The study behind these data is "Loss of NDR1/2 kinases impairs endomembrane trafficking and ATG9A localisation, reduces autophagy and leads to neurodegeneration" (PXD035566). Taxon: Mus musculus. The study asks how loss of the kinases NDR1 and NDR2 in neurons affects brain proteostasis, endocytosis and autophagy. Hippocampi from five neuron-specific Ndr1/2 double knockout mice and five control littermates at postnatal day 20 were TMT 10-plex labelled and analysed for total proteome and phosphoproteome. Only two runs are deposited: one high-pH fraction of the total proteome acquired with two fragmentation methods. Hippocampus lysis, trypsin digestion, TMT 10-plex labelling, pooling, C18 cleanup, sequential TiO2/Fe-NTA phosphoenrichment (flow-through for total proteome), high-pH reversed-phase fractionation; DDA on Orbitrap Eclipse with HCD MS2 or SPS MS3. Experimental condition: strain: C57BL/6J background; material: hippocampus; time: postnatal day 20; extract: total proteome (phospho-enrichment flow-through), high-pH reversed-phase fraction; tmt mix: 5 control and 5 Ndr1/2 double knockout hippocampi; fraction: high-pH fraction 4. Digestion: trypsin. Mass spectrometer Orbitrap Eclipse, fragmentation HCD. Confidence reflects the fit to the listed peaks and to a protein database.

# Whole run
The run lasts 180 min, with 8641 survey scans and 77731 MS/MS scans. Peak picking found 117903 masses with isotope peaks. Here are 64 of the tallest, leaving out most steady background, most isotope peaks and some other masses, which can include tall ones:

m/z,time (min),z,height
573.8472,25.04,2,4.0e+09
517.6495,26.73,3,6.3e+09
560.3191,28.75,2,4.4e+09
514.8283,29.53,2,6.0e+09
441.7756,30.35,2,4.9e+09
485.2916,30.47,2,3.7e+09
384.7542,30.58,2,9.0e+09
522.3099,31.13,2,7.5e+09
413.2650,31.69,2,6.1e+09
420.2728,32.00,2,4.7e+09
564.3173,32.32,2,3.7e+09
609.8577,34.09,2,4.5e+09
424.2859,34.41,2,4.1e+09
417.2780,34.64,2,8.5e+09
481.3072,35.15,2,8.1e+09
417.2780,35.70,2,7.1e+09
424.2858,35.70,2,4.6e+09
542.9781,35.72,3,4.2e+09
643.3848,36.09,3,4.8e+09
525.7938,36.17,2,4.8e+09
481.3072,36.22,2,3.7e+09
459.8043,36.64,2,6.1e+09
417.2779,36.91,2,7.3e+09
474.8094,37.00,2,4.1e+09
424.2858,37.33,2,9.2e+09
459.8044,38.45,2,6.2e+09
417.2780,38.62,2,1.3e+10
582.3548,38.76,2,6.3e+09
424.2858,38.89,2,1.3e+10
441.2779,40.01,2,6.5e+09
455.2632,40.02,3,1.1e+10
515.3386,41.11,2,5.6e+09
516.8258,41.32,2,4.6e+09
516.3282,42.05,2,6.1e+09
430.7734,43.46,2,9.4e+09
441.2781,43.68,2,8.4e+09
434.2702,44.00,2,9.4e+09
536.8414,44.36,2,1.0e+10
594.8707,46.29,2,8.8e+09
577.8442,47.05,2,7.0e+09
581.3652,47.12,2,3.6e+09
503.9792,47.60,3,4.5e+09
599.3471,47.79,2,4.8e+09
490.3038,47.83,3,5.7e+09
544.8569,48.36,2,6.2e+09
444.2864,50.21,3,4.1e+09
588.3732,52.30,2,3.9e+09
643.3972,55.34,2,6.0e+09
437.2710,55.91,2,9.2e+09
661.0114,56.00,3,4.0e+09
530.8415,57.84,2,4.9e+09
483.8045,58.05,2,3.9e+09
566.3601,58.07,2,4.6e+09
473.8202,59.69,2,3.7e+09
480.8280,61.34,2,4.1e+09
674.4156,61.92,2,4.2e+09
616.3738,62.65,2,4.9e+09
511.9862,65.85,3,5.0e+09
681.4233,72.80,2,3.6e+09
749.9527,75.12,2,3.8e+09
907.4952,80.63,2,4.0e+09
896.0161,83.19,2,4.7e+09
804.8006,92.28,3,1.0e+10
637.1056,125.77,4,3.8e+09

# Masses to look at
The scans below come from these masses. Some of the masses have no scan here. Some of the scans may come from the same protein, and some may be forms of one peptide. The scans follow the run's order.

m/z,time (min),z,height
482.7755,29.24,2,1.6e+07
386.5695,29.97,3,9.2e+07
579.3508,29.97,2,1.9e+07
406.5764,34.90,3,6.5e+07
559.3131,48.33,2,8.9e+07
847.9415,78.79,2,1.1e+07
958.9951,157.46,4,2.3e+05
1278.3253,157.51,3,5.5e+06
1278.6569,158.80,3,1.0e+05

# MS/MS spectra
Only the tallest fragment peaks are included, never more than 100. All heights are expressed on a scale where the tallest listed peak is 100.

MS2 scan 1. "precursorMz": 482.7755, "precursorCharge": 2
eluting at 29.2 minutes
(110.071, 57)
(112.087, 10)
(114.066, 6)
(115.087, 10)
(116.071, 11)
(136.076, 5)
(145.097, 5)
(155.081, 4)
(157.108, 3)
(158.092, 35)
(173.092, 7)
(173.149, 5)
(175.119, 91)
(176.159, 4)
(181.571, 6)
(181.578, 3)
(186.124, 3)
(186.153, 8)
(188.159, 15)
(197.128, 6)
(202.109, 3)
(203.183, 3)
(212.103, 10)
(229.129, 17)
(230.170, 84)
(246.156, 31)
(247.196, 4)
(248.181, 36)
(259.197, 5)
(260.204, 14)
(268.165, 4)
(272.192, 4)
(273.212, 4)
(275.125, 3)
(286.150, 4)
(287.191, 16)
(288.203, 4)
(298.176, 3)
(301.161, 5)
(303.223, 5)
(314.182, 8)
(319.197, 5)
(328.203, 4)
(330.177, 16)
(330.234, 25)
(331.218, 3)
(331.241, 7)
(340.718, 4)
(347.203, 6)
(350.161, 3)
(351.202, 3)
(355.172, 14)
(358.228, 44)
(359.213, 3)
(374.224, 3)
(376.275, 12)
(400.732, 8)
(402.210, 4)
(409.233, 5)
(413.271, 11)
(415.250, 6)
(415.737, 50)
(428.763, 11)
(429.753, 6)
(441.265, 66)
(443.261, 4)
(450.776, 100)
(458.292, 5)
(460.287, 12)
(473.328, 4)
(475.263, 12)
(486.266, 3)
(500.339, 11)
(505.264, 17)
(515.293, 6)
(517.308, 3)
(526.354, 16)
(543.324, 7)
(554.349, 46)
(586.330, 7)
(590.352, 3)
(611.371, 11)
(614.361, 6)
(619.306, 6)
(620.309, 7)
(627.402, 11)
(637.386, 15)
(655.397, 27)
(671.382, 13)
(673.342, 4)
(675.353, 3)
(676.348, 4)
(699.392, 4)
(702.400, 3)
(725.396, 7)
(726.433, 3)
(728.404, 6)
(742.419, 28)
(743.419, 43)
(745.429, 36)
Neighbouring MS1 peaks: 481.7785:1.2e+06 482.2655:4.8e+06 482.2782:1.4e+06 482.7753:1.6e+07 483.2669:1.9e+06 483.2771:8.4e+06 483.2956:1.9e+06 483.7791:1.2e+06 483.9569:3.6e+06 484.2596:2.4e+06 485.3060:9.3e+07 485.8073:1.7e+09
Fragment assignments:
- 450.78: parent-CH4SO^2+
- 175.12: y1
- 230.17: whole tag
- 441.27: b3-CH4SO
- 554.35: b4-CH4SO
- 358.23: b2
- 158.09: y1-NH3
- 246.16: y2
- 655.40: b5-CH4SO
- 330.23: a2
- 505.26: b3
- 229.13: y2-NH3
- 330.18: y3-NH3
- 287.19: b1
- 460.29: y4
- 112.09: R-NH3 immonium
- 543.32: y5-CH4SO
- 347.20: y3
- 614.36: y6-CH4SO
- 259.20: a1
- 443.26: y4-NH3
- 157.11: y1-H2O
- 726.43: b6-CH4SO
Ranked matches:
#1 (tmt)-GAM(ox)LTAR (confidence 0.98)

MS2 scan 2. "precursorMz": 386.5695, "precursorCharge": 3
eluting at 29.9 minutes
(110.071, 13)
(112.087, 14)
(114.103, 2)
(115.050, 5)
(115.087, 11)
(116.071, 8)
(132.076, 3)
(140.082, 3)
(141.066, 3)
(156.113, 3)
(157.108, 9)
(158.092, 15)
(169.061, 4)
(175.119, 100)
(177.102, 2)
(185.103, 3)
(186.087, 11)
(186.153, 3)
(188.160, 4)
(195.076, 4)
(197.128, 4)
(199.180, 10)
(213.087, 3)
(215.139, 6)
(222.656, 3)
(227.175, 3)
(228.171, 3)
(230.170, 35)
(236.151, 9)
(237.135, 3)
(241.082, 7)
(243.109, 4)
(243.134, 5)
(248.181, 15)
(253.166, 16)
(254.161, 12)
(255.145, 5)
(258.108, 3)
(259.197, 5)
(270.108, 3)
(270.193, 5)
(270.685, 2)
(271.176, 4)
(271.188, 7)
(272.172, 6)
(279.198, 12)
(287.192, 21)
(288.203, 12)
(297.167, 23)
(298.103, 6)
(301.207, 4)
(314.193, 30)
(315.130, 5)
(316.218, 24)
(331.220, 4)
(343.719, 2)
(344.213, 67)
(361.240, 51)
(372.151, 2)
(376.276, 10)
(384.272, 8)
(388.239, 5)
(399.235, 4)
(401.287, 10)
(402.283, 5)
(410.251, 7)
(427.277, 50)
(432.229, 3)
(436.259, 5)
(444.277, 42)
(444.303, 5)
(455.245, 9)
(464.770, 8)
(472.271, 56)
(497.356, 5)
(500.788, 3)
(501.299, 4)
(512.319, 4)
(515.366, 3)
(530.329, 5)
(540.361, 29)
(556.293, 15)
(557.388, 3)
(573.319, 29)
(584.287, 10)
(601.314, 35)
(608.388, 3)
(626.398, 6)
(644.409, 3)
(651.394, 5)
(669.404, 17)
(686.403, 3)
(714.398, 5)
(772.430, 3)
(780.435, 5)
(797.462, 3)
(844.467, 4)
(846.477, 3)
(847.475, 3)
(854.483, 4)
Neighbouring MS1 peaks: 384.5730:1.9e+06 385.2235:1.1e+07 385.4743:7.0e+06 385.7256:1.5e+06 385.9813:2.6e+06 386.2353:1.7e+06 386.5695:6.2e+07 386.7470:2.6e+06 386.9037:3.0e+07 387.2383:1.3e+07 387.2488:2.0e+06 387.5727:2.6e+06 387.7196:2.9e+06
Fragment assignments:
- 175.12: y1
- 344.21: b2
- 472.27: b3
- 427.28: y3-NH3
- 444.28: a3
- 601.31: b4
- 230.17: whole tag
- 314.19: y2-NH3
- 540.36: y4-NH3
- 573.32: a4
- 316.22: a2
- 287.19: b1
- 669.40: y5-NH3
- 158.09: y1-NH3
- 112.09: R-NH3 immonium
- 279.20: y4^2+
- 186.09: internal-GQ
- 584.29: b4-NH3
- 199.18: internal-LI-CO
- 455.25: b3-NH3
- 157.11: y1-H2O
- 215.14: internal-EL-CO
- 315.13: internal-GQE
- 714.40: b5
- 259.20: a1
- 436.26: y7^2+
- 270.19: internal-IR
- 243.13: internal-EL
- 444.30: y3
- 512.32: internal-ELIR
- 854.48: y7-NH3
- 399.24: y6-NH3^2+
- 331.22: y2
- 227.18: internal-LI
- 686.40: a5
- 258.11: internal-QE
- 222.66: y3^2+
- 557.39: y4
- 797.46: y6-NH3
- 343.72: y5^2+
- 270.69: y4-NH3^2+
Ranked matches:
#1 (tmt)-GGQELIRR (confidence 0.99)

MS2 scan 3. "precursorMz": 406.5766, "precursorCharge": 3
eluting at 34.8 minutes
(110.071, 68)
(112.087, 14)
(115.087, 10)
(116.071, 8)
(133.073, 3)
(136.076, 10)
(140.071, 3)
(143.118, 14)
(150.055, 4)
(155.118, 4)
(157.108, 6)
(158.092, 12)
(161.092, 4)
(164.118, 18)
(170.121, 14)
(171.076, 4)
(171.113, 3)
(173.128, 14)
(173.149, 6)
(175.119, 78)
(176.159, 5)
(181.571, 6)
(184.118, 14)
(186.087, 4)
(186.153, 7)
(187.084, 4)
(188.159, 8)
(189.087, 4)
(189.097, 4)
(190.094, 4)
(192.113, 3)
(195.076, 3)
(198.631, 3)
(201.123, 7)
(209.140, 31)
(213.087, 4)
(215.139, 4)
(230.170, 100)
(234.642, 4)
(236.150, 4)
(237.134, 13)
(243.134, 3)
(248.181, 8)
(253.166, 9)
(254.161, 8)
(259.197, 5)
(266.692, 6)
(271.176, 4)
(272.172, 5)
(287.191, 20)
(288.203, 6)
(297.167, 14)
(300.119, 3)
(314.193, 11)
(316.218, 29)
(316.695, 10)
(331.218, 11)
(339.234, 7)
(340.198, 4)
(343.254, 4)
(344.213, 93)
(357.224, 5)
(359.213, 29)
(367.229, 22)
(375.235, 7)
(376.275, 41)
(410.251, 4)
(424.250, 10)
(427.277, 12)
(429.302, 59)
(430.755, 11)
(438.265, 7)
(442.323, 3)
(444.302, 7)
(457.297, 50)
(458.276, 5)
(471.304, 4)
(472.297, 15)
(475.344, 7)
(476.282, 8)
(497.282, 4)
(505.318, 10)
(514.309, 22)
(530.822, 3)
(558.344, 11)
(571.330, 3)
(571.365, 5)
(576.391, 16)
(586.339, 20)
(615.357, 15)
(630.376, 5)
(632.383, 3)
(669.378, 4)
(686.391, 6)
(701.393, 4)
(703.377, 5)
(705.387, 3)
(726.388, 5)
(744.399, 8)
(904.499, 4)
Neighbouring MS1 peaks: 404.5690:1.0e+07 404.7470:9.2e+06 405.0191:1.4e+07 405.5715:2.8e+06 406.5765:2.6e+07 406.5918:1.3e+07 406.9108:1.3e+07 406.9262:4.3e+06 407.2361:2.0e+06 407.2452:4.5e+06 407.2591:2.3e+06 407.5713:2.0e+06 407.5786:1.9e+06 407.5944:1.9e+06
Fragment assignments:
- 230.17: whole tag
- 344.21: b2
- 175.12: y1
- 429.30: a3
- 457.30: b3
- 316.22: a2
- 514.31: y4-NH3
- 287.19: b1
- 586.34: b4
- 615.36: y5-NH3
- 112.09: R-NH3 immonium
- 158.09: y1-NH3
- 427.28: y3-NH3
- 558.34: a4
- 314.19: y2-NH3
- 331.22: y2
- 316.70: y5^2+
- 744.40: y6-NH3
- 444.30: y3
- 157.11: y1-H2O
- 357.22: internal-SLR
- 259.20: a1
- 669.38: b5-H2O
- 632.38: y5
Ranked matches:
#1 (tmt)-GGLETSLRR (confidence 0.99)

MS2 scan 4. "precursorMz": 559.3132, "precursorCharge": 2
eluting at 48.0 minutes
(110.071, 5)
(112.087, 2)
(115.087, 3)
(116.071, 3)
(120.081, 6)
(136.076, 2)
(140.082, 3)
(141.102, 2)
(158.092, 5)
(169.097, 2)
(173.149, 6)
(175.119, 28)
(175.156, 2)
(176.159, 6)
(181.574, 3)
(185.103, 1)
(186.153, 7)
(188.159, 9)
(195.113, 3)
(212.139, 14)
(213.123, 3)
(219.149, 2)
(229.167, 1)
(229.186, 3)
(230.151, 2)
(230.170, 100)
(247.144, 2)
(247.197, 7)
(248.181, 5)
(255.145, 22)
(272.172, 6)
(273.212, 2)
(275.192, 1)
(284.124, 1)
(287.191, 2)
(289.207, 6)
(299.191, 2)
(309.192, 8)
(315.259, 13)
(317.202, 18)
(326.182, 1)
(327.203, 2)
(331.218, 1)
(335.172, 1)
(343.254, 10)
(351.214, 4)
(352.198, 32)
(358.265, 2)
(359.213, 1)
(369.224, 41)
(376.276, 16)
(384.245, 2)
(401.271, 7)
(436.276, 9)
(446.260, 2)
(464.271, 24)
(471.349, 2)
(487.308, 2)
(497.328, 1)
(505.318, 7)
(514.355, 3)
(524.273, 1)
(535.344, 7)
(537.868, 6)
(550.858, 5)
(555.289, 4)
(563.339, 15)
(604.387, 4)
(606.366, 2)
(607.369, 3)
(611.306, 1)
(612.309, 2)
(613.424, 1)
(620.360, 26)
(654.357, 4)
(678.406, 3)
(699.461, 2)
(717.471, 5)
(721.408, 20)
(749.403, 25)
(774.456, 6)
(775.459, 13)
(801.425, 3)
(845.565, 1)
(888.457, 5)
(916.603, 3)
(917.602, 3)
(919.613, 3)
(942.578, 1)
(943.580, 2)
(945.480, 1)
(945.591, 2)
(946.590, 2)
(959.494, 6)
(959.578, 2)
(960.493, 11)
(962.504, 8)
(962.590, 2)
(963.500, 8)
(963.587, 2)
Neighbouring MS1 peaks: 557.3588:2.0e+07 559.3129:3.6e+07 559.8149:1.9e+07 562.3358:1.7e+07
Fragment assignments:
- 230.17: whole tag
- 369.22: y3
- 352.20: y3-NH3
- 175.12: y1
- 620.36: b4
- 749.40: b5
- 464.27: b2
- 255.15: y2-NH3
- 721.41: a5
- 317.20: b1
- 563.34: b3
- 436.28: a2
- 535.34: a3
- 289.21: a1
- 272.17: y2
- 120.08: F immonium
- 158.09: y1-NH3
- 351.21: y3-H2O
- 555.29: y5
- 654.36: y6
- 801.43: y7
- 112.09: R-NH3 immonium
- 446.26: b2-H2O
- 284.12: internal-GEP
Ranked matches:
#1 (tmt)-SFVGEPPR (confidence 0.99)

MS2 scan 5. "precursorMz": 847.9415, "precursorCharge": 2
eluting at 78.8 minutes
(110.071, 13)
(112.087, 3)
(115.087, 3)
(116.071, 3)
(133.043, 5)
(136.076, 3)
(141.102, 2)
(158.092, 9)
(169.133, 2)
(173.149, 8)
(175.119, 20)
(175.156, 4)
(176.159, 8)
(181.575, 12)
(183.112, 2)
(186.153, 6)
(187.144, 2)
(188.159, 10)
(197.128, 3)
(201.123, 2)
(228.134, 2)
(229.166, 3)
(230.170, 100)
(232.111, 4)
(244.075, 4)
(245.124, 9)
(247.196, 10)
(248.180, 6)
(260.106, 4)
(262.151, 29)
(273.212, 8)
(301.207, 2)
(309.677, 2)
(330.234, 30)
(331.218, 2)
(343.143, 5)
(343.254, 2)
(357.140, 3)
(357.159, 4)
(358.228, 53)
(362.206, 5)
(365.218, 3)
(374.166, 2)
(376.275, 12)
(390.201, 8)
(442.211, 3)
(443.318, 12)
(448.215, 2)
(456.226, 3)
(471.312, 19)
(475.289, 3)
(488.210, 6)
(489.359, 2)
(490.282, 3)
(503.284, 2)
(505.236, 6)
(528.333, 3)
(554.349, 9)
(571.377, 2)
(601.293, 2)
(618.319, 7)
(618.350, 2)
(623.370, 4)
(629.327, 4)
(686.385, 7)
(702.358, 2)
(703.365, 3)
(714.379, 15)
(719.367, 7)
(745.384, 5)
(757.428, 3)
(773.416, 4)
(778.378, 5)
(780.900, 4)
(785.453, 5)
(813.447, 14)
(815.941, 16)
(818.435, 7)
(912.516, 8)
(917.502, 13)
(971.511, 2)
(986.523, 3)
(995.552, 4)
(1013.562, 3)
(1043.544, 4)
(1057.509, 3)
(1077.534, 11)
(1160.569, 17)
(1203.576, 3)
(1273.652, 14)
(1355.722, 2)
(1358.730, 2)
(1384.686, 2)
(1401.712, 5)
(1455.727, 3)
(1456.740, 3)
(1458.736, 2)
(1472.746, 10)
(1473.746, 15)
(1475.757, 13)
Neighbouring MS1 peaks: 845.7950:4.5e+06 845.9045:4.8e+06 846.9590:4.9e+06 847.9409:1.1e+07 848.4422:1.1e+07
Fragment assignments:
- 230.17: whole tag
- 358.23: b1
- 330.23: a1
- 262.15: y2
- 175.12: y1
- 471.31: b2
- 1160.57: y11-CH4SO
- 815.94: parent-CH4SO^2+
- 714.38: b4-CH4SO
- 1273.65: y12-CH4SO
- 813.45: b5-CH4SO
- 917.50: y9
- 443.32: a2
- 1077.53: y10
- 245.12: y2-NH3
- 158.09: y1-NH3
- 554.35: b3-CH4SO
- 912.52: b6-CH4SO
- 618.32: y6
- 818.44: y8
- 719.37: y7
- 505.24: y5
- 488.21: y5-NH3
- 778.38: b4
- 133.04: C(cam) immonium
- 1013.56: b7-CH4SO
- 112.09: R-NH3 immonium
- 228.13: internal-LGG
- 448.22: y4
- 374.17: y3-NH3
- 618.35: b3
- 601.29: y6-NH3
Ranked matches:
#1 (tmt)-QLM(ox)C(cam)VVTLGGESR (confidence 0.99)

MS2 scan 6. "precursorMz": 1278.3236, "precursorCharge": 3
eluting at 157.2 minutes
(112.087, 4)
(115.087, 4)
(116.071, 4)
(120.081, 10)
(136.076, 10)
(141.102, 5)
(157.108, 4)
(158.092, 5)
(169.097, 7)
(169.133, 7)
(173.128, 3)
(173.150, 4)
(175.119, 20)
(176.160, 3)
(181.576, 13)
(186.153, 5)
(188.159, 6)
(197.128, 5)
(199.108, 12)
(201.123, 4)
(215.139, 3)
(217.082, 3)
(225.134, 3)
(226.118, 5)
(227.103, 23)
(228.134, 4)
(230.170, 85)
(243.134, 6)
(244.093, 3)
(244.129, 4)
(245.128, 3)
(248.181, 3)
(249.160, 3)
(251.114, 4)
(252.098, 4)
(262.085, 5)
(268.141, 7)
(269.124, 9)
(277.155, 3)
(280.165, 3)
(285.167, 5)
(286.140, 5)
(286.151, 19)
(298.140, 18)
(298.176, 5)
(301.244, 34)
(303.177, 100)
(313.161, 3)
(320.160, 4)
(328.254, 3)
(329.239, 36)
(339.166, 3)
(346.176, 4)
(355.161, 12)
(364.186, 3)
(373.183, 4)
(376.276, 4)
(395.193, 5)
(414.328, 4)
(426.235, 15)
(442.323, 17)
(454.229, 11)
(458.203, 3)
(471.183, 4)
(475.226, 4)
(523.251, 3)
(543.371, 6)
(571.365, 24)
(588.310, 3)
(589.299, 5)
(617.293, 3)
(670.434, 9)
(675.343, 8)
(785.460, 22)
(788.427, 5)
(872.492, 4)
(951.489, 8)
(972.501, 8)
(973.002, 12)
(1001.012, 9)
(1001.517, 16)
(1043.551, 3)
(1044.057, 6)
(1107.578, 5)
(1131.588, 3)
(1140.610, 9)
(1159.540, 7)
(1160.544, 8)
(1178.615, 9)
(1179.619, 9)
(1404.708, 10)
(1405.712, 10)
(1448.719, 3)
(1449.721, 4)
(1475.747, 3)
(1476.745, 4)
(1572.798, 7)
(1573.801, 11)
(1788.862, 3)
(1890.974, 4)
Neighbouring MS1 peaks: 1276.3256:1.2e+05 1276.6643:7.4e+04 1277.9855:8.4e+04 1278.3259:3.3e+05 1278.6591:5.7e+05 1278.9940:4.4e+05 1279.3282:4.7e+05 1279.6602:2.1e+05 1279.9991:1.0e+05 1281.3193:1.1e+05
Fragment assignments:
- 303.18: y2
- 230.17: whole tag
- 329.24: b1
- 301.24: a1
- 571.37: b3
- 227.10: internal-PE
- 785.46: b5
- 175.12: y1
- 286.15: y2-NH3
- 298.14: internal-APE
- 442.32: b2
- 1001.52: b16^2+ isotope
- 199.11: internal-PE-CO
- 355.16: internal-PEAG
- 973.00: b15^2+ isotope
- 1573.80: y15 isotope
- 454.23: internal-PEAGV
- 1405.71: y13 isotope
- 136.08: Y immonium
- 120.08: F immonium
- 1404.71: y13
- 670.43: b4
- 1179.62: b19^2+
- 1140.61: b8-NH3
- 1001.01: b16^2+
- 1178.62: y11
- 972.50: b15^2+
- 675.34: y6
- 951.49: y8
- 169.13: internal-PV-CO
- 169.10: internal-PA
- 1572.80: y15
- 543.37: a3
- 243.13: internal-LE
- 1107.58: y10
- 141.10: internal-PA-CO
- 285.17: y2-H2O
- 197.13: internal-PV
- 298.18: internal-PVT
- 395.19: internal-PAPE
- 286.14: internal-LDG
- 788.43: y7
- 158.09: y1-NH3
- 262.09: internal-TC(cam)
- 414.33: a2
- 201.12: internal-VT
- 1476.75: y14 isotope
- 228.13: internal-AGV
- 475.23: y4
- 157.11: y1-H2O
- 112.09: R-NH3 immonium
- 373.18: internal-SER
- 872.49: b6
- 346.18: internal-YLS-H2O
- 320.16: internal-GVY
- 244.09: internal-DQ
- 458.20: y4-NH3
- 617.29: internal-PEAGVY
- 173.13: internal-VT-CO
- 523.25: internal-PAPEAG
- 249.16: internal-YL-CO
- 245.13: internal-FP
- 1475.75: y14
- 280.17: internal-PVT-H2O
- 215.14: internal-TL
- 217.08: internal-SE
- 364.19: internal-YLS
- 277.16: internal-YL
- 588.31: y5
Ranked matches:
#1 (tmt)-VLEVDSERPVTC(cam)TLDGLFPAPEAGVYLSLGDQR (confidence 0.99)

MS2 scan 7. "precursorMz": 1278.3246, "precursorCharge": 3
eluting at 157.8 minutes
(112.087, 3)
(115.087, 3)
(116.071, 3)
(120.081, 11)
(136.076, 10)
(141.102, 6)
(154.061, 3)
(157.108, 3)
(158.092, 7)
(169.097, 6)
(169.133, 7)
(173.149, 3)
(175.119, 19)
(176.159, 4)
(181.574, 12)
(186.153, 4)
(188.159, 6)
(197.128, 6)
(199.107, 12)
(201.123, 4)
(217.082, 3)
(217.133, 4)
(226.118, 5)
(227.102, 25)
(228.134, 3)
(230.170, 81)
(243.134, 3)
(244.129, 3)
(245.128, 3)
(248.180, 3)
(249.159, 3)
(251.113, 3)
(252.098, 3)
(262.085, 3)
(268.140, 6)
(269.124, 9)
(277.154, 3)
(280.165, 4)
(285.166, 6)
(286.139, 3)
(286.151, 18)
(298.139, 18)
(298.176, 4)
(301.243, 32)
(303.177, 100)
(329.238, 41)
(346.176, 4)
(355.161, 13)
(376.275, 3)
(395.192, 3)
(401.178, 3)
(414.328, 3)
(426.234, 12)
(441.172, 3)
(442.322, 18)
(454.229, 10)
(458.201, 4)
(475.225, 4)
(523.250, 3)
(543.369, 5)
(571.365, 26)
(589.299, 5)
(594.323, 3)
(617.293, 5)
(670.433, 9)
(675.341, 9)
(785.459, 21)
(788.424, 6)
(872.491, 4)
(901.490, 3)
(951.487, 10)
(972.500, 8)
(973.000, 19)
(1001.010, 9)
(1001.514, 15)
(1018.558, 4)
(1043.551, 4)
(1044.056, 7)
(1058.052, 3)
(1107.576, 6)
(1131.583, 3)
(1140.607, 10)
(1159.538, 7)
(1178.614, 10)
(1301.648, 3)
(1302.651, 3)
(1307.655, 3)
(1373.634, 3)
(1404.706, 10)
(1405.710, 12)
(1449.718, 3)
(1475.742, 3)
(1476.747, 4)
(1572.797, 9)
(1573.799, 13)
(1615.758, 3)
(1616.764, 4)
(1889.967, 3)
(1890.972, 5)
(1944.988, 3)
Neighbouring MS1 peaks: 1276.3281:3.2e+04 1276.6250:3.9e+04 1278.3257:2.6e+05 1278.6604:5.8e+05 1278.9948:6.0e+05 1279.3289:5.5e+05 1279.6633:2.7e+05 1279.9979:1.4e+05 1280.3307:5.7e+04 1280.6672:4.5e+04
The same precursor as scan 6. Shared peaks include that scan's y6, y7, y8, y10, y11, y13, y14 and y15.
Fragment assignments:
- 303.18: y2
- 230.17: whole tag
- 329.24: b1
- 301.24: a1
- 571.37: b3
- 227.10: internal-PE
- 785.46: b5
- 973.00: b15^2+ isotope
- 175.12: y1
- 286.15: y2-NH3
- 298.14: internal-APE
- 442.32: b2
- 1001.51: b16^2+ isotope
- 1573.80: y15 isotope
- 355.16: internal-PEAG
- 1405.71: y13 isotope
- 199.11: internal-PE-CO
- 120.08: F immonium
- 951.49: y8
- 454.23: internal-PEAGV
- 1404.71: y13
- 1140.61: b8-NH3
- 1178.61: y11
- 136.08: Y immonium
- 670.43: b4
- 1001.01: b16^2+
- 1572.80: y15
- 675.34: y6
- 972.50: b15^2+
- 169.13: internal-PV-CO
- 158.09: y1-NH3
- 285.17: y2-H2O
- 169.10: internal-PA
- 1107.58: y10
- 141.10: internal-PA-CO
- 197.13: internal-PV
- 788.42: y7
- 617.29: internal-PEAGVY
- 543.37: a3
- 1890.97: y18 isotope
- 298.18: internal-PVT
- 458.20: y4-NH3
- 280.17: internal-PVT-H2O
- 1476.75: y14 isotope
- 217.13: internal-FP-CO
- 872.49: b6
- 201.12: internal-VT
- 475.23: y4
- 1889.97: y18
- 245.13: internal-FP
- 243.13: internal-LE
- 414.33: a2
- 286.14: internal-LDG
- 262.09: internal-TC(cam)
- 401.18: y3-NH3
- 217.08: internal-SE
- 1307.66: y12
- 1475.74: y14
- 395.19: internal-PAPE
- 112.09: R-NH3 immonium
- 277.15: internal-YL
- 228.13: internal-AGV
- 249.16: internal-YL-CO
- 523.25: internal-PAPEAG
- 157.11: y1-H2O
Ranked matches:
#1 (tmt)-VLEVDSERPVTC(cam)TLDGLFPAPEAGVYLSLGDQR (confidence 0.99)

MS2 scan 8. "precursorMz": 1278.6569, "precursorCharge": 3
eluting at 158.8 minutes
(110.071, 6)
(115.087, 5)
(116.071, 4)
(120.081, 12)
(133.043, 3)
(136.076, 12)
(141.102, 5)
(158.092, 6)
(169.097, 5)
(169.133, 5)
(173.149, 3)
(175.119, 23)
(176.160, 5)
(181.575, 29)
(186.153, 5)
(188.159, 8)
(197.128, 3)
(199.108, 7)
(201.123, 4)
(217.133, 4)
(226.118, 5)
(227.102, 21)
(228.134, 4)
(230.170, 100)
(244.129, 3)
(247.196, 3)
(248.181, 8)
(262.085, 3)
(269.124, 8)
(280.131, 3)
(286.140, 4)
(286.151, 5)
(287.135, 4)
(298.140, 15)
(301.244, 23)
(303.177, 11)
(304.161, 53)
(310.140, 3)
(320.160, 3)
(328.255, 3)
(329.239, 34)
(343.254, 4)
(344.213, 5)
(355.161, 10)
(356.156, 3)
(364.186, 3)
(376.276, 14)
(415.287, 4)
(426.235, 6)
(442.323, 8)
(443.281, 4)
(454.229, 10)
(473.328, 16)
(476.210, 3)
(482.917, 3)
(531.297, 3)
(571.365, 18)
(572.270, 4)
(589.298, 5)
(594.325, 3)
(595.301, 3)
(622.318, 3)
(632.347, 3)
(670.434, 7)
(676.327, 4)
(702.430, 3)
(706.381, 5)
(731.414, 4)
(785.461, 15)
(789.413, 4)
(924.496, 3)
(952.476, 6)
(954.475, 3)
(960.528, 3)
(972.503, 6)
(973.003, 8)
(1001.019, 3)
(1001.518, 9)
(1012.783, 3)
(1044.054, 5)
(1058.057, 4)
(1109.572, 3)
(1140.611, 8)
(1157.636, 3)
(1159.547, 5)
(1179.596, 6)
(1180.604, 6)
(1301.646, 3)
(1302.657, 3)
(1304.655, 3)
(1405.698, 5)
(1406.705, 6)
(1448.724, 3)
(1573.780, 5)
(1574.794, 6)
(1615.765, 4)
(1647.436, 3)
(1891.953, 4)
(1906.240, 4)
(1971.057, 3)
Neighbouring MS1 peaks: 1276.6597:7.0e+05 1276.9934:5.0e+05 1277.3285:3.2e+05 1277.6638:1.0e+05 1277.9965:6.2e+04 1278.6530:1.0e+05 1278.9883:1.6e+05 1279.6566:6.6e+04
Against scan 7, this peptide measures about 1.00 Da heavier. The peaks in common include scan 7's b1, b2, b3, b4, b5, b15^2+, b16^2+ and y1. Shifted by that mass: that scan's y4 to 476.21, y6 to 676.33, y7 to 789.41, y8 to 952.48, y11 to 1179.60.
Fragment assignments:
- 230.17: whole tag
- 304.16: y2
- 329.24: b1
- 175.12: y1
- 301.24: a1
- 571.37: b3
- 298.14: internal-APE
- 785.46: b5
- 120.08: F immonium
- 136.08: Y immonium
- 454.23: internal-PEAGV
- 355.16: internal-PEAG
- 1140.61: b8-NH3
- 973.00: b15^2+ isotope
- 442.32: b2
- 670.43: b4
- 1180.60: y11 isotope
- 952.48: y8
- 1179.60: y11
- 1574.79: y15 isotope
- 158.09: y1-NH3
- 972.50: b15^2+
- 1406.71: y13 isotope
- 1573.78: y15
- 1405.70: y13
- 589.30: y5
- 286.15: y2-H2O
- 228.13: internal-AGV
- 676.33: y6
- 287.14: y2-NH3
- 572.27: y5-NH3
- 286.14: internal-LDG
- 789.41: y7
- 476.21: y4
- 364.19: internal-YLS
- 1157.64: b8
- 280.13: internal-APE-H2O
- 1001.02: b16^2+
- 320.16: internal-GVY
- 133.04: C(cam) immonium
Ranked matches:
#1 (tmt)-VLEVDSERPVTC(cam)TLDGLFPAPEAGVYLSLGDQ(deam)R (confidence 0.99)

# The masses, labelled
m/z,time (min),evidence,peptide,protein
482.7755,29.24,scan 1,(tmt)-GAM(ox)LTAR,Icam5
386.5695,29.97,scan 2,(tmt)-GGQELIRR,Icam5
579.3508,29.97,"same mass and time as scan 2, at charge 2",(tmt)-GGQELIRR,Icam5
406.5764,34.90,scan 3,(tmt)-GGLETSLRR,Icam5 (or a close relative)
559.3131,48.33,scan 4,(tmt)-SFVGEPPR,Icam5
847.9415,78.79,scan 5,(tmt)-QLM(ox)C(cam)VVTLGGESR,Icam5
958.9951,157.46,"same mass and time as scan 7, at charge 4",(tmt)-VLEVDSERPVTC(cam)TLDGLFPAPEAGVYLSLGDQR,Icam5
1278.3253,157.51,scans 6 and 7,(tmt)-VLEVDSERPVTC(cam)TLDGLFPAPEAGVYLSLGDQR,Icam5
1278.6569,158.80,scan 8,(tmt)-VLEVDSERPVTC(cam)TLDGLFPAPEAGVYLSLGDQ(deam)R,Icam5

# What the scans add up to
- Scans 1, 2, 3, 4, 5, 6, 7 and 8: 6 peptides of Intercellular adhesion molecule 5 (Icam5, Q60625). These scans cover residues 65-73, 160-175, 178-184, 238-270 and 299-311 of its 917 residues. 1 of the peptides could also come from a close relative.